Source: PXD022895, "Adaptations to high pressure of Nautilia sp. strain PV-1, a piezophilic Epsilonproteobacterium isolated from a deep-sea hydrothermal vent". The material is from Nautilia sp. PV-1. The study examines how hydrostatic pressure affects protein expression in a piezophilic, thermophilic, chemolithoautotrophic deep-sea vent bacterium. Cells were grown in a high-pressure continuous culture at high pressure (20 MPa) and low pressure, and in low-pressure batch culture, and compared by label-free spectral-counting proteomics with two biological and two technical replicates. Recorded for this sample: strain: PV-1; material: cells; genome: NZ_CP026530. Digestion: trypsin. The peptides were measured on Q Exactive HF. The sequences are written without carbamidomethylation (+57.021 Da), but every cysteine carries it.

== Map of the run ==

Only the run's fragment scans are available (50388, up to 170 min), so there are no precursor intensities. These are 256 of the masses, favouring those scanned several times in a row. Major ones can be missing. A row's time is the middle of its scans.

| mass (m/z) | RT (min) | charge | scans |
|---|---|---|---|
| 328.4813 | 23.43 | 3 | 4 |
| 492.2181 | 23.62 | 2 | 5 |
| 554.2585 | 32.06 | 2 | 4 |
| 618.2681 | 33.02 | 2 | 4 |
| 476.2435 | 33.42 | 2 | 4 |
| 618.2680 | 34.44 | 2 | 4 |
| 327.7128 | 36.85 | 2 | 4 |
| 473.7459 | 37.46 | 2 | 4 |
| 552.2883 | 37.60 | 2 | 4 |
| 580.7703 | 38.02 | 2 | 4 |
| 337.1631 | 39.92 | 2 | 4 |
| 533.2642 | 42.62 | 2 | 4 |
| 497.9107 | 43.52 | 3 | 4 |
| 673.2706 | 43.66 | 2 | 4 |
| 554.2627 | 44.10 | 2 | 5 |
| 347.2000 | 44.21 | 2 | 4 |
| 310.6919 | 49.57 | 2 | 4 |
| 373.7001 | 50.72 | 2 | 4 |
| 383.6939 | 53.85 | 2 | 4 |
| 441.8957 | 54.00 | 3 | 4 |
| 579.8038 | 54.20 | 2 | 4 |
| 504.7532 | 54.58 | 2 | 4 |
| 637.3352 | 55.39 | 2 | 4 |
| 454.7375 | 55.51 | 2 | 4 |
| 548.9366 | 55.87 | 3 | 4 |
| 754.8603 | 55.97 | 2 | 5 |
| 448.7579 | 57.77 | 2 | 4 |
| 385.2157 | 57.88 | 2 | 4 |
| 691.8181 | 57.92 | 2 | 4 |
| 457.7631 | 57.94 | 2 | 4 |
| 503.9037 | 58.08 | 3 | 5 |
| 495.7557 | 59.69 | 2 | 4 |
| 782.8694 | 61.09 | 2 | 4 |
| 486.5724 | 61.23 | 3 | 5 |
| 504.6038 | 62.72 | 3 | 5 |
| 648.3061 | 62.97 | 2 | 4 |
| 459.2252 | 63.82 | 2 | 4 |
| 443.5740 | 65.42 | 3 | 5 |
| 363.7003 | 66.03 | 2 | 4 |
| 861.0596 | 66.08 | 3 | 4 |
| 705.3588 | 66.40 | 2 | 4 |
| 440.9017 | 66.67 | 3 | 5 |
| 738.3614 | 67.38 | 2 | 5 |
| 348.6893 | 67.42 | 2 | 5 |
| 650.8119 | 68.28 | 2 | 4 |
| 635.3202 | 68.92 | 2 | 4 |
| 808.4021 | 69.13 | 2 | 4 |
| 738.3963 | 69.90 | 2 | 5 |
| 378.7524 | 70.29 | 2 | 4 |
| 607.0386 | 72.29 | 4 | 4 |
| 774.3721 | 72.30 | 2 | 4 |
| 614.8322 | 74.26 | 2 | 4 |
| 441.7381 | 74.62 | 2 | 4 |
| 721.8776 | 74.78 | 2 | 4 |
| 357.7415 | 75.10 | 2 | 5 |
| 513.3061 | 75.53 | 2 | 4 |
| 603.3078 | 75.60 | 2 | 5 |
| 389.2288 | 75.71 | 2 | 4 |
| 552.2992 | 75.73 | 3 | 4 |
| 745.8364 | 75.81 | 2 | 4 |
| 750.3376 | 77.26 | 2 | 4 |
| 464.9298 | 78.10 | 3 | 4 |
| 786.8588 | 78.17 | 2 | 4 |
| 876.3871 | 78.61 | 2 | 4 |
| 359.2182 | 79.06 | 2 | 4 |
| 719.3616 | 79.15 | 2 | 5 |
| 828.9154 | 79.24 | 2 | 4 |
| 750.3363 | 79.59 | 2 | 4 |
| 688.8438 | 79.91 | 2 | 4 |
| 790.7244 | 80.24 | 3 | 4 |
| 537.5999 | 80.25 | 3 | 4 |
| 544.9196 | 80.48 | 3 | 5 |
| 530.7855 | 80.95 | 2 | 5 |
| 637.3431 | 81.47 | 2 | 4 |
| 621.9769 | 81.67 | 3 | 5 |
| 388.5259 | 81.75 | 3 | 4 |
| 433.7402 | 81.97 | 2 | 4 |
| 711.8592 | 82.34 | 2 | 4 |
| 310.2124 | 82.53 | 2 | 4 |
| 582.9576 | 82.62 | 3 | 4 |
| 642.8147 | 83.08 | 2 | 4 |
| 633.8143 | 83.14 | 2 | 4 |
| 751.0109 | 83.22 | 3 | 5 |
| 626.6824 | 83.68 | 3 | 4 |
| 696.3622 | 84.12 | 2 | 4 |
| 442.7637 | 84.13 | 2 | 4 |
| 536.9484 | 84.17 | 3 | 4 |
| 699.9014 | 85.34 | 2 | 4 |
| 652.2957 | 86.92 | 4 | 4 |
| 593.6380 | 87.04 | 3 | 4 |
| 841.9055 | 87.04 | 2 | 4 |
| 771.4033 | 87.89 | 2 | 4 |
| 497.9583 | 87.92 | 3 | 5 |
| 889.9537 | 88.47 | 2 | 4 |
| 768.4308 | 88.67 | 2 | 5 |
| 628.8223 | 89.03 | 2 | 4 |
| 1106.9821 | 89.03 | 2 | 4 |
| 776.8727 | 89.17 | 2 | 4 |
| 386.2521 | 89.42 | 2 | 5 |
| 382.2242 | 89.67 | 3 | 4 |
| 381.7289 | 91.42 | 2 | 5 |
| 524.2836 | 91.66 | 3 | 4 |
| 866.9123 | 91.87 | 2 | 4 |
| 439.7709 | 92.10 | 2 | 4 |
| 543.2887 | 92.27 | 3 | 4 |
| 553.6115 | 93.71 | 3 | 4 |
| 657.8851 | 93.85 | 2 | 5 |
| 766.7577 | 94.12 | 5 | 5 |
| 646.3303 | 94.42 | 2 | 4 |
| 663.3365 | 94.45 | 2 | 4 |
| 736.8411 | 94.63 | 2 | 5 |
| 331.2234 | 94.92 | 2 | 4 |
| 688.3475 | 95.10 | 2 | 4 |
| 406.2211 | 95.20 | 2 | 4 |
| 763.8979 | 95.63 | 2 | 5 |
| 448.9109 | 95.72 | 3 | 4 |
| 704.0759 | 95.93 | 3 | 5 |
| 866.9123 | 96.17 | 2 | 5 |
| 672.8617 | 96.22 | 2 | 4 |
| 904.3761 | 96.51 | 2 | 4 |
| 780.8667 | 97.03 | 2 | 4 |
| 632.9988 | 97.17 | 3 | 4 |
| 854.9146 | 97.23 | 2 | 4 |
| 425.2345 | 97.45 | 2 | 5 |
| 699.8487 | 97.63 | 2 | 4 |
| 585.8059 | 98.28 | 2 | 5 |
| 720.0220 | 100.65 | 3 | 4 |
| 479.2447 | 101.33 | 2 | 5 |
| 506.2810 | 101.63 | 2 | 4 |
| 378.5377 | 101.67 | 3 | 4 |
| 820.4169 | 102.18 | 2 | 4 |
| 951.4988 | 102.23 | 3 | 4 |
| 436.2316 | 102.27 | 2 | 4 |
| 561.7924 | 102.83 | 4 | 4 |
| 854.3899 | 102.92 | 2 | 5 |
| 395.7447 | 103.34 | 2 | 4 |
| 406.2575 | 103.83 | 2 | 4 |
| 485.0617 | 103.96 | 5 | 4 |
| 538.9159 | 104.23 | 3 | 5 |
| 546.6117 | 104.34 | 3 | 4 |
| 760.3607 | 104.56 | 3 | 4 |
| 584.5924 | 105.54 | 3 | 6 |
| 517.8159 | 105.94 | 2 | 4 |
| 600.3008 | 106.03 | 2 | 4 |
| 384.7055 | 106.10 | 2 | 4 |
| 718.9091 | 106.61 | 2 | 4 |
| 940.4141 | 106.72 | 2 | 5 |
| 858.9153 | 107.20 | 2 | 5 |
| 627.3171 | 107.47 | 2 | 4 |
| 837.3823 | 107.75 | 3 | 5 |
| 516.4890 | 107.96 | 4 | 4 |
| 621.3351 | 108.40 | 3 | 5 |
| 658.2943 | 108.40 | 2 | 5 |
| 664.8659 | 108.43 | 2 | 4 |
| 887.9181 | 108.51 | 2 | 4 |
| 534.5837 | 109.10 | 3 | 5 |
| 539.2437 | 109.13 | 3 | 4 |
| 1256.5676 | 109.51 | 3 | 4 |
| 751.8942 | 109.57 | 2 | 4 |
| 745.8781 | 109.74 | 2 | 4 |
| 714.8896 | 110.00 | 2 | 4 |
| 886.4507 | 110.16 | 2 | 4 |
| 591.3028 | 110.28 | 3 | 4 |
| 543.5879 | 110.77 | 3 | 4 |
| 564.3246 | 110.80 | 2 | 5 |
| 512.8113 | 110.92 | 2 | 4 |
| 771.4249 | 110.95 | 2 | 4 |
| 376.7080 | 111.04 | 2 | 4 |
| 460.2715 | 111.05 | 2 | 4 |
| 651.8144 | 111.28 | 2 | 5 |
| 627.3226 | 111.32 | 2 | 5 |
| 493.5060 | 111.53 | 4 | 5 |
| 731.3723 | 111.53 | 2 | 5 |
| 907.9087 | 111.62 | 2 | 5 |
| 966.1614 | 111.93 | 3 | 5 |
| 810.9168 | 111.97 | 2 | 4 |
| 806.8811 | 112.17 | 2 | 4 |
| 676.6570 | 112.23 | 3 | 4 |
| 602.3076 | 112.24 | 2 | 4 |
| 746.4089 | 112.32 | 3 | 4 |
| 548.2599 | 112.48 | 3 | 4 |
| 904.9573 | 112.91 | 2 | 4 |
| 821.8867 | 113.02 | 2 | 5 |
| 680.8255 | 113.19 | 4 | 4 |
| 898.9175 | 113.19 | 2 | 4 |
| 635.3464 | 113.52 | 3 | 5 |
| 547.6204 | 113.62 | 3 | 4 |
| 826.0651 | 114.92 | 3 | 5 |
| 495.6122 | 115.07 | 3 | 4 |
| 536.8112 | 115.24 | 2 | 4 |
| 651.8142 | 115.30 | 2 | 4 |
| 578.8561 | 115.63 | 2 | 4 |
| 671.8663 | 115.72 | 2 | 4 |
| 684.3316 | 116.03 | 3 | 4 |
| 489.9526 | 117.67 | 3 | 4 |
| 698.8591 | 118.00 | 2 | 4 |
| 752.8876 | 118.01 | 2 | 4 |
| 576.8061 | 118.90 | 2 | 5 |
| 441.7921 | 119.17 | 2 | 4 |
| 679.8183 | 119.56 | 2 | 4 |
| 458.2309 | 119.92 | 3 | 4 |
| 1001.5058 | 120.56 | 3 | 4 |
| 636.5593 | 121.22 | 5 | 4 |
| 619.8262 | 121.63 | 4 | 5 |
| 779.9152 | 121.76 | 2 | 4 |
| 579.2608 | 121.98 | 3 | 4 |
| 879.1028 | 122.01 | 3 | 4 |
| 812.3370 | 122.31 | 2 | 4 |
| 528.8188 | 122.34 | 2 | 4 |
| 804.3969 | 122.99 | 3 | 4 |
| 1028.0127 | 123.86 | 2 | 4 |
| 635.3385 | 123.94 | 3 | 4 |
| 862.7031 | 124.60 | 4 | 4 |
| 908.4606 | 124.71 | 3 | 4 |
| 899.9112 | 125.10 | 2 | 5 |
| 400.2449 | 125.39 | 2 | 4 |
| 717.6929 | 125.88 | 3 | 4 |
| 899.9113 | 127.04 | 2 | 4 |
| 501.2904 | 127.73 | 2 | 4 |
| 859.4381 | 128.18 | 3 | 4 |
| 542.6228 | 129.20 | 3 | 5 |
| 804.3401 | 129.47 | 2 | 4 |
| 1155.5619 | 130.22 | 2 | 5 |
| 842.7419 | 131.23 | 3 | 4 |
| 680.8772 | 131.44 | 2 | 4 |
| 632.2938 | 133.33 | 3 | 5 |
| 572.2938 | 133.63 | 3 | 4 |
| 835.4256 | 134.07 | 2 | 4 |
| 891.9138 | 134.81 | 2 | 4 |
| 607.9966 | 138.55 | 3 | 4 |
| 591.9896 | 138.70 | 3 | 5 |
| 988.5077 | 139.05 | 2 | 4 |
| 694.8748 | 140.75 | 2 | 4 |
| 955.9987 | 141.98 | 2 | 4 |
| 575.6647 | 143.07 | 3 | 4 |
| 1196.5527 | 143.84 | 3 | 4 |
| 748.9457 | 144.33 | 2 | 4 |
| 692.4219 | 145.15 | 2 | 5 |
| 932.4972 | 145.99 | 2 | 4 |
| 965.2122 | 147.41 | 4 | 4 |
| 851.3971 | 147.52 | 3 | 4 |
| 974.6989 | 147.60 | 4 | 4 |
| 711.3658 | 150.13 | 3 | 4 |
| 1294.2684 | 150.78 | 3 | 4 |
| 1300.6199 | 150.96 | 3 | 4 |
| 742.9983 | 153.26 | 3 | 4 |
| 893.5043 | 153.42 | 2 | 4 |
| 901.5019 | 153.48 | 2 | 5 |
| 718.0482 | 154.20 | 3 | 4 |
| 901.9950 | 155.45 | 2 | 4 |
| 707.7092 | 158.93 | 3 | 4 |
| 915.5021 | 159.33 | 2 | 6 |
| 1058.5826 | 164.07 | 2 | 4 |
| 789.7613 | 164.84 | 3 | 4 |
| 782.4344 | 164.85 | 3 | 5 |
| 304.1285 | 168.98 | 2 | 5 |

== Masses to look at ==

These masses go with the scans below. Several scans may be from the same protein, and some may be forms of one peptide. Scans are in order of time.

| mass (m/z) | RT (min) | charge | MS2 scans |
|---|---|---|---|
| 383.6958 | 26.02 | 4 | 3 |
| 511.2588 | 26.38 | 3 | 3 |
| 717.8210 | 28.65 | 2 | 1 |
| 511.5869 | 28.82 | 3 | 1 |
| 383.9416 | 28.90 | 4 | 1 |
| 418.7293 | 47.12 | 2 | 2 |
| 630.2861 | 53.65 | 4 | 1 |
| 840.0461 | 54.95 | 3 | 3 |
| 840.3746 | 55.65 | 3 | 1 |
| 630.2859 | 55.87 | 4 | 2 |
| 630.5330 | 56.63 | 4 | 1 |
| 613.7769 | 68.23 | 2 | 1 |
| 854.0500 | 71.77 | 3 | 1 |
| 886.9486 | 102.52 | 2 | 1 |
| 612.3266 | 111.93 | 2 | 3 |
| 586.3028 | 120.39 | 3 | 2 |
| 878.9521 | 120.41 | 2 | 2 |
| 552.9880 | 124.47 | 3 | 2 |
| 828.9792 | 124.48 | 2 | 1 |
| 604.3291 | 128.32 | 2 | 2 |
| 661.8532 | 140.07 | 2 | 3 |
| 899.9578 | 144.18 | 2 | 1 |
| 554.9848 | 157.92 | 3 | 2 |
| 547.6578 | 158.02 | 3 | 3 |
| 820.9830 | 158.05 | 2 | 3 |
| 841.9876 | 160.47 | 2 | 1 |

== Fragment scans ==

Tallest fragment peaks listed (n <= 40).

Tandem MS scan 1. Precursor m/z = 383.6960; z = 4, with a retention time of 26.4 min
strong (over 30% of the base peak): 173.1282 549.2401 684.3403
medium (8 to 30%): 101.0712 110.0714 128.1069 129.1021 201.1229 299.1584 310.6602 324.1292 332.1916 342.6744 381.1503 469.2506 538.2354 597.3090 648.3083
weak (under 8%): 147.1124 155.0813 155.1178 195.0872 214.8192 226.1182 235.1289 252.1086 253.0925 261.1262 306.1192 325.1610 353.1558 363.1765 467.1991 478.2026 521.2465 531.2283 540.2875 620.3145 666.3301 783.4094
Marked peaks: 147.1124 = y1 +K, 332.1916 = y3 +NA, 469.2506 = y4 +H, 235.1289 = y4^2, 540.2875 = y5 +A, 597.3090 = y6 +G, 299.1584 = y6^2, 684.3403 = y7 +S, 342.6744 = y7^2, 783.4094 = y8 +V, 666.3301 = y14^2, 201.1229 = b2 +TV, 129.1021 = y1-H2O, 173.1282 = a2, 155.0813 = internal GP, 195.0872 = internal HG, 226.1182 = internal GPA, 252.1086 = internal HN, 253.0925 = internal DH, 324.1292 = internal ADH, 353.1558 = internal SGAH, 363.1765 = internal HGPA, 381.1503 = internal ADHG, 110.0714 = immonium H
Plausible peptides:
* TVADHGPAVSGAHNAK - 0.99
Source protein: ATP-citrate synthase (ATP-citrate (Pro-S-)-lyase) (NAMH_0714, B9L917, Nautilia profundicola)

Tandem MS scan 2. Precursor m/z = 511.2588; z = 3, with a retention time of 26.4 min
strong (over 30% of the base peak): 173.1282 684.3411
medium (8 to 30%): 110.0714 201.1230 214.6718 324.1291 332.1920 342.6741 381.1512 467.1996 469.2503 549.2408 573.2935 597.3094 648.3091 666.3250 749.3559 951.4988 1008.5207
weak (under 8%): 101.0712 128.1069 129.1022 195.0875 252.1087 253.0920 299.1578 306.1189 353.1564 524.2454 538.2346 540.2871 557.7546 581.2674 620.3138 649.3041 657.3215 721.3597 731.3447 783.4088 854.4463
The same neutral mass as scan 1, in a different charge state and at about the same time. Shared peaks include scan 1's y4, y5, y6, y6^2, y7, y7^2, y8 and y14^2.
Marked peaks: 332.1920 = y3 +NAK, 469.2503 = y4 +H, 540.2871 = y5 +A, 597.3094 = y6 +G, 299.1578 = y6^2, 684.3411 = y7 +S, 342.6741 = y7^2, 783.4088 = y8 +V, 854.4463 = y9 +A, 951.4988 = y10 +P, 1008.5207 = y11 +G, 573.2935 = y12^2 +H, 666.3250 = y14^2 +AD, 201.1230 = b2 +TV, 524.2454 = b5 +ADH, 581.2674 = b6 +G, 749.3559 = b8 +PA, 129.1022 = y1-H2O, 657.3215 = y14-H2O^2, 731.3447 = b8-H2O, 649.3041 = b14-NH3^2, 173.1282 = a2, 721.3597 = a8, 195.0875 = internal HG, 252.1087 = internal HN, 253.0920 = internal DH, 324.1291 = internal ADH, 353.1564 = internal SGAH, 381.1512 = internal ADHG, 110.0714 = immonium H
Plausible peptides:
* TVADHGPAVSGAHNAK - 0.99
Source protein: ATP-citrate synthase (ATP-citrate (Pro-S-)-lyase) (NAMH_0714, B9L917, Nautilia profundicola)

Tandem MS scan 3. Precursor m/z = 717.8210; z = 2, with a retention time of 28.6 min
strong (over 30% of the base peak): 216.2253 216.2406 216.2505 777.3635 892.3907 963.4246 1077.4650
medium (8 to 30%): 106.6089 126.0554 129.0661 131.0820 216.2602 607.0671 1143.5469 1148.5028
Marked peaks: 777.3635 = y7, 892.3907 = y8 +D, 963.4246 = y9 +A, 1077.4650 = y10 +N, 1148.5028 = y11 +A, 129.0661 = b2 +AG
Plausible peptides:
* AGASANADEETAEAK - 0.90
Source protein: ATP-citrate synthase (ATP-citrate (Pro-S-)-lyase) (NAMH_0714, B9L917, Nautilia profundicola)

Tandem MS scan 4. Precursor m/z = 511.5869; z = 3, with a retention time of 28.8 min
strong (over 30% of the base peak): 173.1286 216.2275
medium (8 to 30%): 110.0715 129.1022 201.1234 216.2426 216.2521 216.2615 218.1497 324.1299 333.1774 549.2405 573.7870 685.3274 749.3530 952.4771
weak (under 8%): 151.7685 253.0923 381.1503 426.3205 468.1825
Compared with scan 1, this peptide measures about 0.98 Da heavier. Recurring here: that scan's b2. Moved by the same mass: that scan's y3 to 333.1774, y7 to 685.3274.
Marked peaks: 218.1497 = y2 +AK, 333.1774 = y3 +N(deam), 685.3274 = y7, 952.4771 = y10 +PAV, 573.7870 = y12^2 +HG, 201.1234 = b2 +TV, 749.3530 = b8, 129.1022 = y1-H2O, 173.1286 = a2, 253.0923 = internal DH, 324.1299 = internal ADH, 381.1503 = internal ADHG, 110.0715 = immonium H
Plausible peptides:
* TVADHGPAVSGAHN(deam)AK - 0.90
Source protein: ATP-citrate synthase (ATP-citrate (Pro-S-)-lyase) (NAMH_0714, B9L917, Nautilia profundicola)

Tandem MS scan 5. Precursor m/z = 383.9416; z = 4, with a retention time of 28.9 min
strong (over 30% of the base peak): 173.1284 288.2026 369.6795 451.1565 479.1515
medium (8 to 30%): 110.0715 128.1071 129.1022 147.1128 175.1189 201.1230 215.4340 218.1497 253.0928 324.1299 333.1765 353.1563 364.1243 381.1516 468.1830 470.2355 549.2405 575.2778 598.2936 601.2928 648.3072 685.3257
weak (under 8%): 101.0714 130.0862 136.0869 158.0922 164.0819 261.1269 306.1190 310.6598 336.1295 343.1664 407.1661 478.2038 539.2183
The same neutral mass as scan 4, at another charge and at about the same time. Recurring here: scan 4's b2, y2, y3 and y7.
Marked peaks: 147.1128 = y1 +K, 218.1497 = y2 +A, 333.1765 = y3 +N(deam), 470.2355 = y4 +H, 598.2936 = y6 +GA, 685.3257 = y7 +S, 343.1664 = y7^2, 201.1230 = b2 +TV, 129.1022 = y1-H2O, 130.0862 = y1-NH3, 173.1284 = a2, 324.1299 = internal ADH, 353.1563 = internal SGAH, 381.1516 = internal ADHG, 407.1661 = internal DHGP, 110.0715 = immonium H
Plausible peptides:
* TVADHGPAVSGAHN(deam)AK - 0.90
Source protein: ATP-citrate synthase (ATP-citrate (Pro-S-)-lyase) (NAMH_0714, B9L917, Nautilia profundicola)

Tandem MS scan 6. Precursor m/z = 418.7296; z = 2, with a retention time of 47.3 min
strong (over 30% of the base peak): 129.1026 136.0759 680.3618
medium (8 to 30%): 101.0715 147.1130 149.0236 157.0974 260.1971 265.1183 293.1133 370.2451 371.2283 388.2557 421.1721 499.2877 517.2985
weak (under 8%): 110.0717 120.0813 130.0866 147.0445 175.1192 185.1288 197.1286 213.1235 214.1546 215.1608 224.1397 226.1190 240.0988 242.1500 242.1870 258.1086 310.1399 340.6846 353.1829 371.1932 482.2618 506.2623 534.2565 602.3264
Marked peaks: 147.1130 = y1 +K, 260.1971 = y2 +L, 388.2557 = y3 +Q, 517.2985 = y4 +E, 680.3618 = y5 +Y, 340.6846 = y5^2, 157.0974 = b2 +GV, 130.0866 = y1-NH3, 242.1870 = y2-H2O, 370.2451 = y3-H2O, 371.2283 = y3-NH3, 499.2877 = y4-H2O, 129.1026 = a2, 214.1546 = internal QL-CO, 240.0988 = internal EQ-H2O, 242.1500 = internal QL, 258.1086 = internal EQ, 265.1183 = internal YE-CO, 293.1133 = internal YE, 353.1829 = internal EQL-H2O, 371.1932 = internal EQL, 421.1721 = internal YEQ, 534.2565 = internal YEQL, 101.0715 = immonium Q, 136.0759 = immonium Y
Plausible peptides:
* GVYEQLK - 0.90
Source protein: ATP-citrate synthase (ATP-citrate (Pro-S-)-lyase) (NAMH_0714, B9L917, Nautilia profundicola)

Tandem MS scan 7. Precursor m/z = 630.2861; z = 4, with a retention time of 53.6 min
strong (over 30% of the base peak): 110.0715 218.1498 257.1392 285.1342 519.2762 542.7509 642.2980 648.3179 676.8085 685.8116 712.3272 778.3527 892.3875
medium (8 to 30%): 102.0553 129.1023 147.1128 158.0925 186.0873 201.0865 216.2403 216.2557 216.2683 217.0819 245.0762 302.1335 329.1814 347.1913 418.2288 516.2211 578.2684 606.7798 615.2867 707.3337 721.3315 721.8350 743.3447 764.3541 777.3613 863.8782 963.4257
Relative to scan 3, the neutral mass is about 1083.49 Da heavier. Recurring here: scan 3's y7, y8 and y9.
Marked peaks: 147.1128 = y1 +K, 218.1498 = y2 +A, 347.1913 = y3 +E, 418.2288 = y4 +A, 519.2762 = y5 +T, 648.3179 = y6 +E, 777.3613 = y7 +E, 892.3875 = y8 +D, 963.4257 = y9 +A, 285.1342 = b2 +HF, 516.2211 = b5 +SSG, 615.2867 = b6 +V, 743.3447 = b7 +Q, 542.7509 = b10^2 +FGH, 578.2684 = b11^2 +A, 606.7798 = b12^2 +G, 642.2980 = b13^2 +A, 685.8116 = b14^2 +S, 721.3315 = b15^2 +A, 778.3527 = b16^2 +N, 129.1023 = y1-H2O, 329.1814 = y3-H2O, 676.8085 = b14-H2O^2, 712.3272 = b15-H2O^2, 257.1392 = a2, 158.0925 = internal AN-CO, 186.0873 = internal AN, 201.0865 = internal AE, 217.0819 = internal DE-CO, 245.0762 = internal DE, 302.1335 = internal ETA, 102.0553 = immonium E, 110.0715 = immonium H, 721.8350 = b15^2 M+1
Plausible peptides:
* HFSSGVQFGHAGASANADEETAEAK - 0.99
Source protein: ATP-citrate synthase (ATP-citrate (Pro-S-)-lyase) (NAMH_0714, B9L917, Nautilia profundicola)

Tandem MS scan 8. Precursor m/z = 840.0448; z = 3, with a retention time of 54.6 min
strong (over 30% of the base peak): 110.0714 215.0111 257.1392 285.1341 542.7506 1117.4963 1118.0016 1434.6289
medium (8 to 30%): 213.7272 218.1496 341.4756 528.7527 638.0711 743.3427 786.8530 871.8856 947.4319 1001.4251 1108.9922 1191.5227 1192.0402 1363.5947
The same neutral mass as scan 7, at another charge. Shared peaks include that scan's b2, b7, b10^2 and y2.
Marked peaks: 218.1496 = y2 +AK, 1363.5947 = y14, 1434.6289 = y15 +A, 1117.4963 = y23^2, 285.1341 = b2 +HF, 743.3427 = b7, 947.4319 = b9 +FG, 542.7506 = b10^2 +H, 1108.9922 = y23-NH3^2, 257.1392 = a2, 110.0714 = immonium H, 1118.0016 = y23^2 M+1
Plausible peptides:
* HFSSGVQFGHAGASANADEETAEAK - 0.90
Source protein: ATP-citrate synthase (ATP-citrate (Pro-S-)-lyase) (NAMH_0714, B9L917, Nautilia profundicola)

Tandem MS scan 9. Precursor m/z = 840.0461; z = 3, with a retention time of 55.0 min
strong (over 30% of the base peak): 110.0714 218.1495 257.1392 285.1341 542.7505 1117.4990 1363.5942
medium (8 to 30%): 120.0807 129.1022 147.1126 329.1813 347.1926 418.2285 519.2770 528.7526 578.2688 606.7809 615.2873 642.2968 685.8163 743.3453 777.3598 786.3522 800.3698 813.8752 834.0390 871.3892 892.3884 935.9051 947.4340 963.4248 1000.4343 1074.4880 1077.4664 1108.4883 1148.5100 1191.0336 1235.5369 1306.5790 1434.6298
The same neutral mass as scan 7, in a different charge state. The peaks in common include that scan's y1, y2, y3, y4, y5, y7, y8 and y9.
Marked peaks: 147.1126 = y1 +K, 218.1495 = y2 +A, 347.1926 = y3 +E, 418.2285 = y4 +A, 519.2770 = y5 +T, 777.3598 = y7 +EE, 892.3884 = y8 +D, 963.4248 = y9 +A, 1077.4664 = y10 +N, 1148.5100 = y11 +A, 1235.5369 = y12 +S, 1306.5790 = y13 +A, 1363.5942 = y14 +G, 1434.6298 = y15 +A, 786.3522 = y16^2 +H, 1117.4990 = y23^2, 1191.0336 = y24^2 +F, 285.1341 = b2 +HF, 615.2873 = b6, 743.3453 = b7 +Q, 947.4340 = b9 +FG, 542.7505 = b10^2 +H, 578.2688 = b11^2 +A, 606.7809 = b12^2 +G, 642.2968 = b13^2 +A, 685.8163 = b14^2 +S, 813.8752 = b17^2 +ANA, 871.3892 = b18^2 +D, 935.9051 = b19^2 +E, 1000.4343 = b20^2 +E, 129.1022 = y1-H2O, 329.1813 = y3-H2O, 1108.4883 = y23-H2O^2, 257.1392 = a2, 834.0390 = prec-H2O^3, 110.0714 = immonium H, 120.0807 = immonium F
Plausible peptides:
* HFSSGVQFGHAGASANADEETAEAK - 0.99
Source protein: ATP-citrate synthase (ATP-citrate (Pro-S-)-lyase) (NAMH_0714, B9L917, Nautilia profundicola)

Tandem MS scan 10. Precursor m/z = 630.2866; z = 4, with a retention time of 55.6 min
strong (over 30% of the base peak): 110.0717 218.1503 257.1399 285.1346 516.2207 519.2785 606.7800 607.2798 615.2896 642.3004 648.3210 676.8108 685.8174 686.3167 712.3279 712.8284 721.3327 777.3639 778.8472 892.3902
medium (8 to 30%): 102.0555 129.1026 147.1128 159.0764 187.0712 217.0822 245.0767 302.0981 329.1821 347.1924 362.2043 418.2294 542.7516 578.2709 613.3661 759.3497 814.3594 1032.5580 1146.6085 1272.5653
Same neutral mass as scan 9, in a different charge state. Recurring here: scan 9's b14^2, y1, y2, y3, y4, y5, y7 and y8.
Marked peaks: 147.1128 = y1 +K, 218.1503 = y2 +A, 347.1924 = y3 +E, 418.2294 = y4 +A, 519.2785 = y5 +T, 648.3210 = y6 +E, 777.3639 = y7 +E, 892.3902 = y8 +D, 285.1346 = b2 +HF, 516.2207 = b5 +SSG, 615.2896 = b6 +V, 542.7516 = b10^2, 578.2709 = b11^2 +A, 606.7800 = b12^2 +G, 642.3004 = b13^2 +A, 685.8174 = b14^2 +S, 721.3327 = b15^2 +A, 129.1026 = y1-H2O, 329.1821 = y3-H2O, 759.3497 = y7-H2O, 676.8108 = b14-H2O^2, 712.3279 = b15-H2O^2, 712.8284 = b15-NH3^2, 257.1399 = a2, 159.0764 = internal AS, 187.0712 = internal AD, 217.0822 = internal DE-CO, 245.0767 = internal DE, 102.0555 = immonium E, 110.0717 = immonium H, 607.2798 = b12^2 M+1, 686.3167 = b14^2 M+1
Plausible peptides:
* HFSSGVQFGHAGASANADEETAEAK - 0.99
Source protein: ATP-citrate synthase (ATP-citrate (Pro-S-)-lyase) (NAMH_0714, B9L917, Nautilia profundicola)

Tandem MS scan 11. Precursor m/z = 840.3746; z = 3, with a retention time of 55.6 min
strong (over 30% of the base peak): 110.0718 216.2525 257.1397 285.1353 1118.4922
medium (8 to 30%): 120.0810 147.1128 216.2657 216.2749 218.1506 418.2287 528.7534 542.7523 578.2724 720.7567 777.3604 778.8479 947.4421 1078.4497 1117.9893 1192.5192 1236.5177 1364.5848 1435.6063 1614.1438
Compared with scan 10, the neutral mass is about 0.98 Da heavier. Shared peaks include that scan's b2, b10^2, b11^2, y1, y2, y4 and y7.
Marked peaks: 147.1128 = y1 +K, 218.1506 = y2 +A, 418.2287 = y4 +AE, 777.3604 = y7 +EET, 1078.4497 = y10 +N(deam)AD, 1236.5177 = y12 +SA, 1364.5848 = y14 +GA, 1435.6063 = y15 +A, 1117.9893 = y23^2, 285.1353 = b2 +HF, 947.4421 = b9, 542.7523 = b10^2 +H, 578.2724 = b11^2 +A, 778.8479 = b16^2, 257.1397 = a2, 110.0718 = immonium H, 120.0810 = immonium F
Plausible peptides:
* HFSSGVQFGHAGASAN(deam)ADEETAEAK - 0.90
Source protein: ATP-citrate synthase (ATP-citrate (Pro-S-)-lyase) (NAMH_0714, B9L917, Nautilia profundicola)

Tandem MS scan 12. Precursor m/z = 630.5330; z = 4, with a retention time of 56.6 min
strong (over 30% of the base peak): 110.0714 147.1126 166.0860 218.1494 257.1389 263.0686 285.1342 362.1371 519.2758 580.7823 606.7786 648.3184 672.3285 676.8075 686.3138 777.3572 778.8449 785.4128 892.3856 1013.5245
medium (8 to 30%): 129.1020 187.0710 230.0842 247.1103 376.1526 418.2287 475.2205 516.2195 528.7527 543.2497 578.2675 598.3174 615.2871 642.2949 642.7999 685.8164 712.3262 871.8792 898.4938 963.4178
Same neutral mass as scan 11, in a different charge state. Recurring here: scan 11's b2, b11^2, b16^2, y1, y2, y4 and y7.
Marked peaks: 147.1126 = y1 +K, 218.1494 = y2 +A, 418.2287 = y4 +AE, 519.2758 = y5 +T, 648.3184 = y6 +E, 777.3572 = y7 +E, 892.3856 = y8 +D, 963.4178 = y9 +A, 285.1342 = b2 +HF, 516.2195 = b5 +SSG, 615.2871 = b6 +V, 578.2675 = b11^2, 606.7786 = b12^2 +G, 642.2949 = b13^2 +A, 685.8164 = b14^2 +S, 778.8449 = b16^2 +AN(deam), 543.2497 = b17^3 +A, 871.8792 = b18^2 +D, 129.1020 = y1-H2O, 676.8075 = b14-H2O^2, 712.3262 = b15-H2O^2, 257.1389 = a2, 187.0710 = internal AN(deam), 110.0714 = immonium H, 642.7999 = b13^2 M+1
Plausible peptides:
* HFSSGVQFGHAGASAN(deam)ADEETAEAK - 0.95
Source protein: ATP-citrate synthase (ATP-citrate (Pro-S-)-lyase) (NAMH_0714, B9L917, Nautilia profundicola)

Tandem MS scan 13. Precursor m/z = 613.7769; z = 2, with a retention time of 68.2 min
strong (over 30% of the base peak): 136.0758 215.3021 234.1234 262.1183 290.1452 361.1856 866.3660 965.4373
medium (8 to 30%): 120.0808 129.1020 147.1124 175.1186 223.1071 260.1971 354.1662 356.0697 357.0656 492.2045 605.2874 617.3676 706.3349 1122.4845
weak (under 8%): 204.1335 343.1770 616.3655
Marked peaks: 175.1186 = y1 +R, 290.1452 = y2 +D, 492.2045 = y4 +SD, 605.2874 = y5 +I, 706.3349 = y6 +T, 866.3660 = y7 +C, 965.4373 = y8 +V, 262.1183 = b2 +NF, 361.1856 = b3 +V, 343.1770 = b3-H2O, 234.1234 = a2, 120.0808 = immonium F
Plausible peptides:
* NFVCTISDDR - 0.99
Source protein: ATP-citrate synthase (ATP-citrate (Pro-S-)-lyase) (NAMH_0714, B9L917, Nautilia profundicola)

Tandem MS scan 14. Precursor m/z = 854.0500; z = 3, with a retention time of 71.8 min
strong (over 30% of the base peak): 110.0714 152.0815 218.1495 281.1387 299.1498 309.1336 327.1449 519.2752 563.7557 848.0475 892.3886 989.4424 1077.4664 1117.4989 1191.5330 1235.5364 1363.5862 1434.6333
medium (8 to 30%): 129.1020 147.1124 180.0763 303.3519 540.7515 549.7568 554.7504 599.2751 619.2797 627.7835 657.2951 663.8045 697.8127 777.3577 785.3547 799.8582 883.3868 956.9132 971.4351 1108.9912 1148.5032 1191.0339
Against scan 10, this peptide measures about 42.01 Da heavier. Recurring here: scan 10's y1, y2, y5, y7 and y8. Shifted by that mass, divided by the ion's charge: that scan's b2 to 327.1449, b6 to 657.2951, b10^2 to 563.7557, b11^2 to 599.2751, b12^2 to 627.7835.
Marked peaks: 147.1124 = y1 +K, 218.1495 = y2 +A, 519.2752 = y5 +TAE, 777.3577 = y7 +EE, 892.3886 = y8 +D, 1077.4664 = y10 +NA, 1148.5032 = y11 +A, 1235.5364 = y12 +S, 1363.5862 = y14 +GA, 1434.6333 = y15 +A, 1117.4989 = y23^2, 1191.0339 = y24^2 +F, 180.0763 = b1 +(ac)-H, 327.1449 = b2 +F, 657.2951 = b6, 785.3547 = b7 +Q, 989.4424 = b9 +FG, 563.7557 = b10^2 +H, 599.2751 = b11^2 +A, 627.7835 = b12^2 +G, 956.9132 = b19^2, 129.1020 = y1-H2O, 1108.9912 = y23-NH3^2, 309.1336 = b2-H2O, 971.4351 = b9-H2O, 554.7504 = b10-H2O^2, 697.8127 = b14-H2O^2, 883.3868 = b18-H2O^2, 152.0815 = a1, 299.1498 = a2, 848.0475 = prec-H2O^3, 110.0714 = immonium H, 1191.5330 = y24^2 M+1
Plausible peptides:
* (ac)-HFSSGVQFGHAGASANADEETAEAK - 0.70
Source protein: ATP-citrate synthase (ATP-citrate (Pro-S-)-lyase) (NAMH_0714, B9L917, Nautilia profundicola), if the peptide is right

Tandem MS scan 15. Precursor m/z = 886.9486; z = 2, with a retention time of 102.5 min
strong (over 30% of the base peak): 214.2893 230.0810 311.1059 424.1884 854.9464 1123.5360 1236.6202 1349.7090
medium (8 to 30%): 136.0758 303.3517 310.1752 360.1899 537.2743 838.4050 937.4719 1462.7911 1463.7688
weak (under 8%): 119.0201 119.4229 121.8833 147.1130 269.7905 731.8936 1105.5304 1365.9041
Marked peaks: 147.1130 = y1 +K, 310.1752 = y2 +Y, 838.4050 = y7, 937.4719 = y8 +V, 1123.5360 = y10 +GE, 1236.6202 = y11 +L, 1349.7090 = y12 +L, 1462.7911 = y13 +I, 731.8936 = y13^2, 311.1059 = b2 +YM(ox), 424.1884 = b3 +I, 537.2743 = b4 +L, 1105.5304 = y10-H2O, 360.1899 = b3-CH4SO, 854.9464 = prec-CH4SO^2, 136.0758 = immonium Y
Plausible peptides:
* YM(ox)ILLGEVGGREEYK - 0.99
Source protein: ATP-citrate synthase (ATP-citrate (Pro-S-)-lyase) (NAMH_0714, B9L917, Nautilia profundicola)

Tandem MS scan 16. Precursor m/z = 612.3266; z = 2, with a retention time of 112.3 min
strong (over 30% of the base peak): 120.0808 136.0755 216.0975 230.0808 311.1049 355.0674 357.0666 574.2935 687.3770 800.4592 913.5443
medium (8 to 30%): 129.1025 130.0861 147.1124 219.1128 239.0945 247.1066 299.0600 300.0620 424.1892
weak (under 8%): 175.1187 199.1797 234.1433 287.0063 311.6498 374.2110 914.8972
Relative to scan 15, the neutral mass is about 549.24 Da lighter. Shared peaks include that scan's b2 and b3. Moved by the same mass: scan 15's y10 to 574.2935 (y6 here), y11 to 687.3770 (y7 here), y12 to 800.4592 (y8 here), y13 to 913.5443 (y9 here).
Marked peaks: 175.1187 = y1 +R, 574.2935 = y6, 687.3770 = y7 +L, 800.4592 = y8 +L, 913.5443 = y9 +I, 311.1049 = b2 +YM(ox), 424.1892 = b3 +I, 247.1066 = b2-CH4SO, 374.2110 = internal M(ox)IL, 136.0755 = immonium Y
Plausible peptides:
* YM(ox)ILLGEVGGR - 0.99
Source protein: ATP-citrate synthase (ATP-citrate (Pro-S-)-lyase) (NAMH_0714, B9L917, Nautilia profundicola)

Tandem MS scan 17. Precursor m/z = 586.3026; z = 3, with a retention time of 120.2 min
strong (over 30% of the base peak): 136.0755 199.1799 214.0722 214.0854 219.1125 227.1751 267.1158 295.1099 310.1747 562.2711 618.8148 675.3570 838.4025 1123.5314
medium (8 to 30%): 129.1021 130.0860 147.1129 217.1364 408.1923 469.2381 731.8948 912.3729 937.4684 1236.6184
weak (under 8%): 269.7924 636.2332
Relative to scan 15, this peptide measures about 16.00 Da lighter. Recurring here: scan 15's y1, y2, y7, y8, y10, y11 and y13^2. Moved by the same mass: that scan's b2 to 295.1099, b3 to 408.1923.
Marked peaks: 147.1129 = y1 +K, 310.1747 = y2 +Y, 838.4025 = y7, 937.4684 = y8 +V, 469.2381 = y8^2, 1123.5314 = y10 +GE, 562.2711 = y10^2, 1236.6184 = y11 +L, 618.8148 = y11^2, 675.3570 = y12^2 +L, 731.8948 = y13^2 +I, 295.1099 = b2 +YM, 408.1923 = b3 +I, 129.1021 = y1-H2O, 130.0860 = y1-NH3, 267.1158 = a2, 199.1799 = internal IL-CO, 227.1751 = internal IL, 136.0755 = immonium Y
Plausible peptides:
* YMILLGEVGGREEYK - 0.99
Source protein: ATP-citrate synthase (ATP-citrate (Pro-S-)-lyase) (NAMH_0714, B9L917, Nautilia profundicola)

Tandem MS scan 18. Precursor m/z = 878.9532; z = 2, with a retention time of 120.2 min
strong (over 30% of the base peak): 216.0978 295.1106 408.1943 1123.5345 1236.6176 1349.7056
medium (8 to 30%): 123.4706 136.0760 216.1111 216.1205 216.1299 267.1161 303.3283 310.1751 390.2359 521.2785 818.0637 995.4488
Same neutral mass as scan 17, in a different charge state and at about the same time. Shared peaks include scan 17's b2, b3, y2, y10 and y11.
Marked peaks: 310.1751 = y2 +YK, 1123.5345 = y10, 1236.6176 = y11 +L, 1349.7056 = y12 +L, 295.1106 = b2 +YM, 408.1943 = b3 +I, 521.2785 = b4 +L, 267.1161 = a2, 136.0760 = immonium Y
Plausible peptides:
* YMILLGEVGGREEYK - 0.90
Source protein: ATP-citrate synthase (ATP-citrate (Pro-S-)-lyase) (NAMH_0714, B9L917, Nautilia profundicola)

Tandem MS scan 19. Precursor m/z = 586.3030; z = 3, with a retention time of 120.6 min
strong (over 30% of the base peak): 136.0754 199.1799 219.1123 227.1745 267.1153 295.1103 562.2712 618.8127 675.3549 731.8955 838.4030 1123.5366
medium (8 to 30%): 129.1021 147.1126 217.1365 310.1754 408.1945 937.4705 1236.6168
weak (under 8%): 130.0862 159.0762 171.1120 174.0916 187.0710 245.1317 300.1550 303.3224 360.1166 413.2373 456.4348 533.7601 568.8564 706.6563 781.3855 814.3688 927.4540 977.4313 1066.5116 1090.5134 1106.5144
The same precursor as scan 17 and at about the same time. The peaks in common include that scan's y7, y8, y10, y10^2, y11, y11^2, y12^2 and y13^2.
Marked peaks: 147.1126 = y1 +K, 310.1754 = y2 +Y, 781.3855 = y6, 838.4030 = y7 +G, 937.4705 = y8 +V, 1066.5116 = y9 +E, 533.7601 = y9^2, 1123.5366 = y10 +G, 562.2712 = y10^2, 1236.6168 = y11 +L, 618.8127 = y11^2, 675.3549 = y12^2 +L, 731.8955 = y13^2 +I, 295.1103 = b2 +YM, 408.1945 = b3 +I, 129.1021 = y1-H2O, 130.0862 = y1-NH3, 1106.5144 = y10-NH3, 267.1153 = a2, 159.0762 = internal GE-CO, 171.1120 = internal LG, 187.0710 = internal GE, 199.1799 = internal IL-CO, 217.1365 = internal MI-CO, 227.1745 = internal IL, 245.1317 = internal MI, 300.1550 = internal LGE, 413.2373 = internal LLGE, 136.0754 = immonium Y
Plausible peptides:
* YMILLGEVGGREEYK - 0.99
Source protein: ATP-citrate synthase (ATP-citrate (Pro-S-)-lyase) (NAMH_0714, B9L917, Nautilia profundicola)

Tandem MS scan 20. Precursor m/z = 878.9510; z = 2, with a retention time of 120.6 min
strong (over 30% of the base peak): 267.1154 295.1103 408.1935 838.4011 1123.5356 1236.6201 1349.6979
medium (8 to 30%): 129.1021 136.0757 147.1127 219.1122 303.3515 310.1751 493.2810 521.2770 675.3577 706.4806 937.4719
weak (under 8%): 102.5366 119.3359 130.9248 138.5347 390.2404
The same neutral mass as scan 19, at another charge and at about the same time. Recurring here: that scan's b3, y1, y2, y7, y8, y10, y11 and y12^2.
Marked peaks: 147.1127 = y1 +K, 310.1751 = y2 +Y, 838.4011 = y7, 937.4719 = y8 +V, 1123.5356 = y10 +GE, 1236.6201 = y11 +L, 1349.6979 = y12 +L, 675.3577 = y12^2, 295.1103 = b2 +YM, 408.1935 = b3 +I, 521.2770 = b4 +L, 129.1021 = y1-H2O, 267.1154 = a2, 493.2810 = a4, 136.0757 = immonium Y
Plausible peptides:
* YMILLGEVGGREEYK - 0.99
Source protein: ATP-citrate synthase (ATP-citrate (Pro-S-)-lyase) (NAMH_0714, B9L917, Nautilia profundicola)

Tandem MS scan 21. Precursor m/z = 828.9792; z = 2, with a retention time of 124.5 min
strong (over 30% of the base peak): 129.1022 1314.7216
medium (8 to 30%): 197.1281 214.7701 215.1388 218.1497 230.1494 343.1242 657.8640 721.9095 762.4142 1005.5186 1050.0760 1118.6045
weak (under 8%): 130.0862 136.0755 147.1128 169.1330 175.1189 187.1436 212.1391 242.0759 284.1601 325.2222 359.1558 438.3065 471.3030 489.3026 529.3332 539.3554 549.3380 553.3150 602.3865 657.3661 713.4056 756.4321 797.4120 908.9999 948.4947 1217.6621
Marked peaks: 147.1128 = y1 +K, 218.1497 = y2 +A, 489.3026 = y5 +GTI, 602.3865 = y6 +I, 762.4142 = y7 +C, 948.4947 = y8 +W, 1005.5186 = y9 +G, 1118.6045 = y10 +I, 1217.6621 = y11 +V, 1314.7216 = y12 +P, 657.8640 = y12^2, 721.9095 = y13^2 +K, 215.1388 = b2 +IT, 539.3554 = b5 +KPV, 129.1022 = y1-H2O, 130.0862 = y1-NH3, 713.4056 = y13-NH3^2, 197.1281 = b2-H2O, 325.2222 = b3-H2O, 187.1436 = a2, 212.1391 = internal TK-H2O, 230.1494 = internal TK, 438.3065 = internal KPVI, 553.3150 = internal PVIGW
Plausible peptides:
* ITKPVIGWCIGTIAK - 0.99
Source protein: ATP-citrate synthase (ATP-citrate (Pro-S-)-lyase) (NAMH_0714, B9L917, Nautilia profundicola)

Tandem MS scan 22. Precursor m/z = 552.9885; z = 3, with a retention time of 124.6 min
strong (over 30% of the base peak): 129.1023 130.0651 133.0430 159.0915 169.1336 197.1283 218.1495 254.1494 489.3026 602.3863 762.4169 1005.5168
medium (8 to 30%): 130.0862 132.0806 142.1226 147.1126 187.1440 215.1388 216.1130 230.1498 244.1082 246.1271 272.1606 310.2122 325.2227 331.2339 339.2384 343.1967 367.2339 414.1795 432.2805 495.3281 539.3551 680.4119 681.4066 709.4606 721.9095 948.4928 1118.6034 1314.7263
The same neutral mass as scan 21, at another charge and at about the same time. The peaks in common include scan 21's y5, y6, y7, y8, y9, y10, y12 and y13^2.
Marked peaks: 147.1126 = y1 +K, 218.1495 = y2 +A, 331.2339 = y3 +I, 432.2805 = y4 +T, 489.3026 = y5 +G, 602.3863 = y6 +I, 762.4169 = y7 +C, 948.4928 = y8 +W, 1005.5168 = y9 +G, 1118.6034 = y10 +I, 1314.7263 = y12 +PV, 721.9095 = y13^2 +K, 215.1388 = b2 +IT, 539.3551 = b5 +KPV, 709.4606 = b7 +IG, 129.1023 = y1-H2O, 130.0862 = y1-NH3, 197.1283 = b2-H2O, 325.2227 = b3-H2O, 187.1440 = a2, 216.1130 = internal GW-CO, 230.1498 = internal TK, 244.1082 = internal GW, 254.1494 = internal IGT-H2O, 272.1606 = internal IGT, 310.2122 = internal PVI, 343.1967 = internal GTIA, 367.2339 = internal PVIG, 133.0430 = immonium C(cam), 159.0915 = immonium W
Plausible peptides:
* ITKPVIGWCIGTIAK - 0.99
Source protein: ATP-citrate synthase (ATP-citrate (Pro-S-)-lyase) (NAMH_0714, B9L917, Nautilia profundicola)

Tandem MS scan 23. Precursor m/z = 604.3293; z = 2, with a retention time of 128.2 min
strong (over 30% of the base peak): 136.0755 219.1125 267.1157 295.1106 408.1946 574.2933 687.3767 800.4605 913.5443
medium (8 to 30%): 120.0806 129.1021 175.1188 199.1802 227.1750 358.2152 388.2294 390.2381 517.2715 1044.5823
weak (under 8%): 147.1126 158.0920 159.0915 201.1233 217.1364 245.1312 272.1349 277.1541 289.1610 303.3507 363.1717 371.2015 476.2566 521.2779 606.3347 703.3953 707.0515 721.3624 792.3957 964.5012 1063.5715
Relative to scan 16, this peptide measures about 15.99 Da lighter. Recurring here: scan 16's y1, y6, y7, y8 and y9. Shifted by that mass: scan 16's b2 to 295.1106, b3 to 408.1946.
Marked peaks: 175.1188 = y1 +R, 289.1610 = y3 +GG, 388.2294 = y4 +V, 517.2715 = y5 +E, 574.2933 = y6 +G, 687.3767 = y7 +L, 800.4605 = y8 +L, 913.5443 = y9 +I, 1044.5823 = y10 +M, 295.1106 = b2 +YM, 408.1946 = b3 +I, 521.2779 = b4 +L, 158.0920 = y1-NH3, 272.1349 = y3-NH3, 371.2015 = y4-NH3, 267.1157 = a2, 199.1802 = internal IL-CO, 217.1364 = internal MI-CO, 227.1750 = internal IL, 245.1312 = internal MI, 358.2152 = internal MIL, 136.0755 = immonium Y
Plausible peptides:
* YMILLGEVGGR - 0.99
Source protein: ATP-citrate synthase (ATP-citrate (Pro-S-)-lyase) (NAMH_0714, B9L917, Nautilia profundicola)

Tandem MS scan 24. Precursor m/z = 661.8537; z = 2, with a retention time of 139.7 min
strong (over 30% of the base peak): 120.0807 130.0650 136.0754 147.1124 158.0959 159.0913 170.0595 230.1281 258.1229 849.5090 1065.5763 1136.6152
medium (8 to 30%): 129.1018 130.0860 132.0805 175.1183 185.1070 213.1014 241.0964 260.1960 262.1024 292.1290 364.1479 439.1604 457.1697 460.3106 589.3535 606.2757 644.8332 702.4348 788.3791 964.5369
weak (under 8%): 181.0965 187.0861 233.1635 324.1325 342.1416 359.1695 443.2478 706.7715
Marked peaks: 147.1124 = y1 +K, 260.1960 = y2 +I, 460.3106 = y4 +TV, 589.3535 = y5 +E, 702.4348 = y6 +I, 849.5090 = y7 +F, 964.5369 = y8 +D, 1065.5763 = y9 +T, 1136.6152 = y10 +A, 258.1229 = b2 +WA, 359.1695 = b3 +T, 129.1018 = y1-H2O, 130.0860 = y1-NH3, 230.1281 = a2, 364.1479 = internal TDF, 443.2478 = internal IETV, 120.0807 = immonium F, 159.0913 = immonium W
Plausible peptides:
* WATDFIETVIK - 0.99
Source protein: ATP-citrate synthase (ATP-citrate (Pro-S-)-lyase) (NAMH_0714, B9L917, Nautilia profundicola)

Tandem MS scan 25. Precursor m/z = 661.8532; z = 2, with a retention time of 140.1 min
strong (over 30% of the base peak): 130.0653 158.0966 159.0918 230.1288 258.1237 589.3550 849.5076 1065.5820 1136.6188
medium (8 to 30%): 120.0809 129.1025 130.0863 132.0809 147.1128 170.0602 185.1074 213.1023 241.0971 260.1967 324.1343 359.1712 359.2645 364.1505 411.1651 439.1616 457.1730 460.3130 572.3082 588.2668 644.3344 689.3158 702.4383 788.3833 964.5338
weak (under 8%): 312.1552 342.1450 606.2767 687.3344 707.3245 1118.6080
Same precursor as scan 24 and at about the same time. The peaks in common include that scan's y2, y4, y5, y6, y7, y8, y9 and y10.
Marked peaks: 147.1128 = y1 +K, 260.1967 = y2 +I, 359.2645 = y3 +V, 460.3130 = y4 +T, 589.3550 = y5 +E, 702.4383 = y6 +I, 849.5076 = y7 +F, 964.5338 = y8 +D, 1065.5820 = y9 +T, 1136.6188 = y10 +A, 258.1237 = b2 +WA, 359.1712 = b3 +T, 129.1025 = y1-H2O, 130.0863 = y1-NH3, 1118.6080 = y10-H2O, 230.1288 = a2, 364.1505 = internal TDF, 120.0809 = immonium F, 159.0918 = immonium W
Plausible peptides:
* WATDFIETVIK - 0.99
Source protein: ATP-citrate synthase (ATP-citrate (Pro-S-)-lyase) (NAMH_0714, B9L917, Nautilia profundicola)

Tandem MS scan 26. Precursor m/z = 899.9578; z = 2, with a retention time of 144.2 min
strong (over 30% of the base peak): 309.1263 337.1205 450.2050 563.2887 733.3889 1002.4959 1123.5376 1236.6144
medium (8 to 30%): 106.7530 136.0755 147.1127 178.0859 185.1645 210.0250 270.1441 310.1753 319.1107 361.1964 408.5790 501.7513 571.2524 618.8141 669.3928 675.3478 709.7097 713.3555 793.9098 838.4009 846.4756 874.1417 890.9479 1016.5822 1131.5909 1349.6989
Against scan 15, the neutral mass is about 26.02 Da heavier. Shared peaks include scan 15's y1, y2, y7, y10, y11 and y12. Shifted by that mass: scan 15's b2 to 337.1205, b3 to 450.2050, b4 to 563.2887.
Marked peaks: 147.1127 = y1 +K, 310.1753 = y2 +Y, 838.4009 = y7, 1123.5376 = y10 +GEV, 1236.6144 = y11 +L, 618.8141 = y11^2, 1349.6989 = y12 +L, 675.3478 = y12^2, 337.1205 = b2 +(+26)-YM(ox), 450.2050 = b3 +I, 563.2887 = b4 +L, 733.3889 = b6 +LG, 319.1107 = b2-H2O, 669.3928 = b6-CH4SO, 309.1263 = a2, 890.9479 = prec-H2O^2, 136.0755 = immonium Y
Plausible peptides:
* (+26)-YM(ox)ILLGEVGGREEYK - 0.90
Source protein: ATP-citrate synthase (ATP-citrate (Pro-S-)-lyase) (NAMH_0714, B9L917, Nautilia profundicola)

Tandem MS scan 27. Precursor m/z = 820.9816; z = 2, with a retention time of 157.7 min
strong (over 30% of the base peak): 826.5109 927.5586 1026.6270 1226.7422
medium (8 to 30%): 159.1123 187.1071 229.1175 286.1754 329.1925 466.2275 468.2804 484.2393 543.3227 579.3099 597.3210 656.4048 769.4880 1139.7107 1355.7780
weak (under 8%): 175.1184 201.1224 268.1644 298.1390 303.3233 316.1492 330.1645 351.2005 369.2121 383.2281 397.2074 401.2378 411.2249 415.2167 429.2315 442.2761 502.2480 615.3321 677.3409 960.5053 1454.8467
Marked peaks: 175.1184 = y1 +R, 329.1925 = y3 +GP, 442.2761 = y4 +I, 543.3227 = y5 +T, 656.4048 = y6 +L, 769.4880 = y7 +L, 826.5109 = y8 +G, 927.5586 = y9 +T, 1026.6270 = y10 +V, 1139.7107 = y11 +L, 1226.7422 = y12 +S, 1355.7780 = y13 +E, 1454.8467 = y14 +V, 187.1071 = b2 +SV, 286.1754 = b3 +V, 415.2167 = b4 +E, 502.2480 = b5 +S, 615.3321 = b6 +L, 268.1644 = b3-H2O, 397.2074 = b4-H2O, 484.2393 = b5-H2O, 597.3210 = b6-H2O, 159.1123 = a2, 201.1224 = internal SL, 229.1175 = internal VE, 298.1390 = internal VES-H2O, 316.1492 = internal VES, 330.1645 = internal ESL, 369.2121 = internal TIGP, 401.2378 = internal SLVT, 429.2315 = internal VESL
Plausible peptides:
* SVVESLVTGLLTIGPR - 0.99
Source protein: ATP-citrate synthase (ATP-citrate (Pro-S-)-lyase) (NAMH_0714, B9L917, Nautilia profundicola)

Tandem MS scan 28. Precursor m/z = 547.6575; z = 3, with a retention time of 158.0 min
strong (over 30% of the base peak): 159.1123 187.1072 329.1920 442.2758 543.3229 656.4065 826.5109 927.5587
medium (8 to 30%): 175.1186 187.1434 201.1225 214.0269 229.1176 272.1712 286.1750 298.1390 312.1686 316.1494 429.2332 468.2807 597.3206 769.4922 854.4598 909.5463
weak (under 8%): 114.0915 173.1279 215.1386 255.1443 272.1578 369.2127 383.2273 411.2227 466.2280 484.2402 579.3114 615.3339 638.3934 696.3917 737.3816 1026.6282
The same neutral mass as scan 27, in a different charge state and at about the same time. Shared peaks include that scan's y3, y4, y5, y6, y7, y8, y9 and y10.
Marked peaks: 175.1186 = y1 +R, 272.1712 = y2 +P, 329.1920 = y3 +G, 442.2758 = y4 +I, 543.3229 = y5 +T, 656.4065 = y6 +L, 769.4922 = y7 +L, 826.5109 = y8 +G, 927.5587 = y9 +T, 1026.6282 = y10 +V, 187.1072 = b2 +SV, 286.1750 = b3 +V, 615.3339 = b6 +ESL, 255.1443 = y2-NH3, 312.1686 = y3-NH3, 638.3934 = y6-H2O, 909.5463 = y9-H2O, 484.2402 = b5-H2O, 597.3206 = b6-H2O, 696.3917 = b7-H2O, 854.4598 = b9-H2O, 159.1123 = a2, 173.1279 = internal SL-CO, 187.1434 = internal LT-CO, 201.1225 = internal SL, 215.1386 = internal LT, 229.1176 = internal VE, 272.1578 = internal TGL, 298.1390 = internal VES-H2O, 316.1494 = internal VES, 369.2127 = internal TIGP, 429.2332 = internal VESL
Plausible peptides:
* SVVESLVTGLLTIGPR - 0.99
Source protein: ATP-citrate synthase (ATP-citrate (Pro-S-)-lyase) (NAMH_0714, B9L917, Nautilia profundicola)

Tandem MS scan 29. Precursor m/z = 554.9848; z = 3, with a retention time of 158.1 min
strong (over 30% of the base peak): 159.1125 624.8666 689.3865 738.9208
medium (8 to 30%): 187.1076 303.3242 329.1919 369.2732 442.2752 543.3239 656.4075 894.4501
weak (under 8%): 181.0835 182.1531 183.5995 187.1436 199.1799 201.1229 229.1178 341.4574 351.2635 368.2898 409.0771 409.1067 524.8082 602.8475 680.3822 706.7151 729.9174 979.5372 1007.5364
Marked peaks: none
Plausible peptides: no reliable match

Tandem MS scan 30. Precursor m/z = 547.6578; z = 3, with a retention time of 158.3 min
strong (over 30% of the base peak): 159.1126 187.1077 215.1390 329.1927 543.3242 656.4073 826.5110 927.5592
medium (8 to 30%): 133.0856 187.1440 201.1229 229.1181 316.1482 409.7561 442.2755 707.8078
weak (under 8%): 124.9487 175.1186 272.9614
The same precursor as scan 28 and at about the same time. Recurring here: that scan's b2, y1, y3, y4, y5, y6, y8 and y9.
Marked peaks: 175.1186 = y1 +R, 329.1927 = y3 +GP, 442.2755 = y4 +I, 543.3242 = y5 +T, 656.4073 = y6 +L, 826.5110 = y8 +GL, 927.5592 = y9 +T, 187.1077 = b2 +SV, 159.1126 = a2, 187.1440 = internal LT-CO, 201.1229 = internal SL, 215.1390 = internal LT, 229.1181 = internal VE, 316.1482 = internal VES
Plausible peptides:
* SVVESLVTGLLTIGPR - 0.99
Source protein: ATP-citrate synthase (ATP-citrate (Pro-S-)-lyase) (NAMH_0714, B9L917, Nautilia profundicola)

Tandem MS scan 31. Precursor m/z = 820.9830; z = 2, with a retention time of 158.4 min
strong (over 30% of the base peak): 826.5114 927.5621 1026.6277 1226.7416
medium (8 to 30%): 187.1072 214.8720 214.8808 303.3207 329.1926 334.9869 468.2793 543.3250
The same neutral mass as scan 30, at another charge and at about the same time. Recurring here: that scan's b2, y3, y5, y8 and y9.
Marked peaks: 329.1926 = y3 +GPR, 543.3250 = y5 +TI, 826.5114 = y8 +GLL, 927.5621 = y9 +T, 1026.6277 = y10 +V, 1226.7416 = y12 +SL, 187.1072 = b2 +SV
Plausible peptides:
* SVVESLVTGLLTIGPR - 0.90
Source protein: ATP-citrate synthase (ATP-citrate (Pro-S-)-lyase) (NAMH_0714, B9L917, Nautilia profundicola)

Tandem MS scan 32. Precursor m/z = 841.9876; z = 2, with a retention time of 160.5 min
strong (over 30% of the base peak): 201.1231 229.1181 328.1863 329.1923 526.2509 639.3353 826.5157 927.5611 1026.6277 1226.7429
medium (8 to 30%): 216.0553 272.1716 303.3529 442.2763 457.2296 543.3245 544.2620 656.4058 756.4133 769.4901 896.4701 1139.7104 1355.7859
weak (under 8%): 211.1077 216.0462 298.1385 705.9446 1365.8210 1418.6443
Relative to scan 30, the neutral mass is about 42.01 Da heavier. Shared peaks include that scan's y3, y4, y5, y6, y8 and y9. Shifted by that mass: scan 30's b2 to 229.1181.
Marked peaks: 272.1716 = y2 +PR, 329.1923 = y3 +G, 442.2763 = y4 +I, 543.3245 = y5 +T, 656.4058 = y6 +L, 769.4901 = y7 +L, 826.5157 = y8 +G, 927.5611 = y9 +T, 1026.6277 = y10 +V, 1139.7104 = y11 +L, 1226.7429 = y12 +S, 1355.7859 = y13 +E, 229.1181 = b2 +(ac)-SV, 328.1863 = b3 +V, 457.2296 = b4 +E, 544.2620 = b5 +S, 756.4133 = b7 +LV, 211.1077 = b2-H2O, 526.2509 = b5-H2O, 639.3353 = b6-H2O, 896.4701 = b9-H2O, 201.1231 = a2
Plausible peptides:
* (ac)-SVVESLVTGLLTIGPR - 0.85
Source protein: ATP-citrate synthase (ATP-citrate (Pro-S-)-lyase) (NAMH_0714, B9L917, Nautilia profundicola)

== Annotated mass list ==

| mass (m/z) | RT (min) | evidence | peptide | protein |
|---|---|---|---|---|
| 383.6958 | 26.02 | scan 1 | TVADHGPAVSGAHNAK | ATP-citrate synthase (ATP-citrate (Pro-S-)-lyase) (B9L917) |
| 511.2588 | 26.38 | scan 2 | TVADHGPAVSGAHNAK | ATP-citrate synthase (ATP-citrate (Pro-S-)-lyase) (B9L917) |
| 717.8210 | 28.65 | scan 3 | AGASANADEETAEAK | ATP-citrate synthase (ATP-citrate (Pro-S-)-lyase) (B9L917) |
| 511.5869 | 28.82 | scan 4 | TVADHGPAVSGAHN(deam)AK | ATP-citrate synthase (ATP-citrate (Pro-S-)-lyase) (B9L917) |
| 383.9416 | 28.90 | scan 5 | TVADHGPAVSGAHN(deam)AK | ATP-citrate synthase (ATP-citrate (Pro-S-)-lyase) (B9L917) |
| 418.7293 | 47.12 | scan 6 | GVYEQLK | ATP-citrate synthase (ATP-citrate (Pro-S-)-lyase) (B9L917) |
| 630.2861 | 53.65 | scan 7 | HFSSGVQFGHAGASANADEETAEAK | ATP-citrate synthase (ATP-citrate (Pro-S-)-lyase) (B9L917) |
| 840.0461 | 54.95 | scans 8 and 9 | HFSSGVQFGHAGASANADEETAEAK | ATP-citrate synthase (ATP-citrate (Pro-S-)-lyase) (B9L917) |
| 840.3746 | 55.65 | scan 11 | HFSSGVQFGHAGASAN(deam)ADEETAEAK | ATP-citrate synthase (ATP-citrate (Pro-S-)-lyase) (B9L917) |
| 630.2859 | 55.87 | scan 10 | HFSSGVQFGHAGASANADEETAEAK | ATP-citrate synthase (ATP-citrate (Pro-S-)-lyase) (B9L917) |
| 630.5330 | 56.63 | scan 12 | HFSSGVQFGHAGASAN(deam)ADEETAEAK | ATP-citrate synthase (ATP-citrate (Pro-S-)-lyase) (B9L917) |
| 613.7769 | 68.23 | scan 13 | NFVCTISDDR | ATP-citrate synthase (ATP-citrate (Pro-S-)-lyase) (B9L917) |
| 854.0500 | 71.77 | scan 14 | (ac)-HFSSGVQFGHAGASANADEETAEAK (uncertain) | ATP-citrate synthase (ATP-citrate (Pro-S-)-lyase) (B9L917), if the peptide is right |
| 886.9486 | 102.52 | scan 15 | YM(ox)ILLGEVGGREEYK | ATP-citrate synthase (ATP-citrate (Pro-S-)-lyase) (B9L917) |
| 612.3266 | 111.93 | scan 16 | YM(ox)ILLGEVGGR | ATP-citrate synthase (ATP-citrate (Pro-S-)-lyase) (B9L917) |
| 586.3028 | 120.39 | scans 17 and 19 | YMILLGEVGGREEYK | ATP-citrate synthase (ATP-citrate (Pro-S-)-lyase) (B9L917) |
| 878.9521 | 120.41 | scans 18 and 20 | YMILLGEVGGREEYK | ATP-citrate synthase (ATP-citrate (Pro-S-)-lyase) (B9L917) |
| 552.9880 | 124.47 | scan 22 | ITKPVIGWCIGTIAK | ATP-citrate synthase (ATP-citrate (Pro-S-)-lyase) (B9L917) |
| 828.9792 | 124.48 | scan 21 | ITKPVIGWCIGTIAK | ATP-citrate synthase (ATP-citrate (Pro-S-)-lyase) (B9L917) |
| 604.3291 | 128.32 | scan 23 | YMILLGEVGGR | ATP-citrate synthase (ATP-citrate (Pro-S-)-lyase) (B9L917) |
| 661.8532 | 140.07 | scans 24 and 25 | WATDFIETVIK | ATP-citrate synthase (ATP-citrate (Pro-S-)-lyase) (B9L917) |
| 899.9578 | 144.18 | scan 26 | (+26)-YM(ox)ILLGEVGGREEYK | ATP-citrate synthase (ATP-citrate (Pro-S-)-lyase) (B9L917) |
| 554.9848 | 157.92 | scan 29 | unassigned | - |
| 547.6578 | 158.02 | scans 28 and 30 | SVVESLVTGLLTIGPR | ATP-citrate synthase (ATP-citrate (Pro-S-)-lyase) (B9L917) |
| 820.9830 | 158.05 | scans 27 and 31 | SVVESLVTGLLTIGPR | ATP-citrate synthase (ATP-citrate (Pro-S-)-lyase) (B9L917) |
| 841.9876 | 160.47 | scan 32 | (ac)-SVVESLVTGLLTIGPR | ATP-citrate synthase (ATP-citrate (Pro-S-)-lyase) (B9L917) |

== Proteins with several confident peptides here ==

- Scans 1, 2, 3, 4, 5, 6, 7, 8, 9, 10, 11, 12, 13, 15, 16, 17, 18, 19, 20, 21, 22, 23, 24, 25, 26, 27, 28, 30, 31 and 32: 10 peptides of ATP-citrate synthase (ATP-citrate (Pro-S-)-lyase) (NAMH_0714, B9L917, Nautilia profundicola). These scans cover residues 225-239, 249-288, 312-318, 352-361, 400-426 and 434-449 of its 615 residues. Scan 14 may belong here too.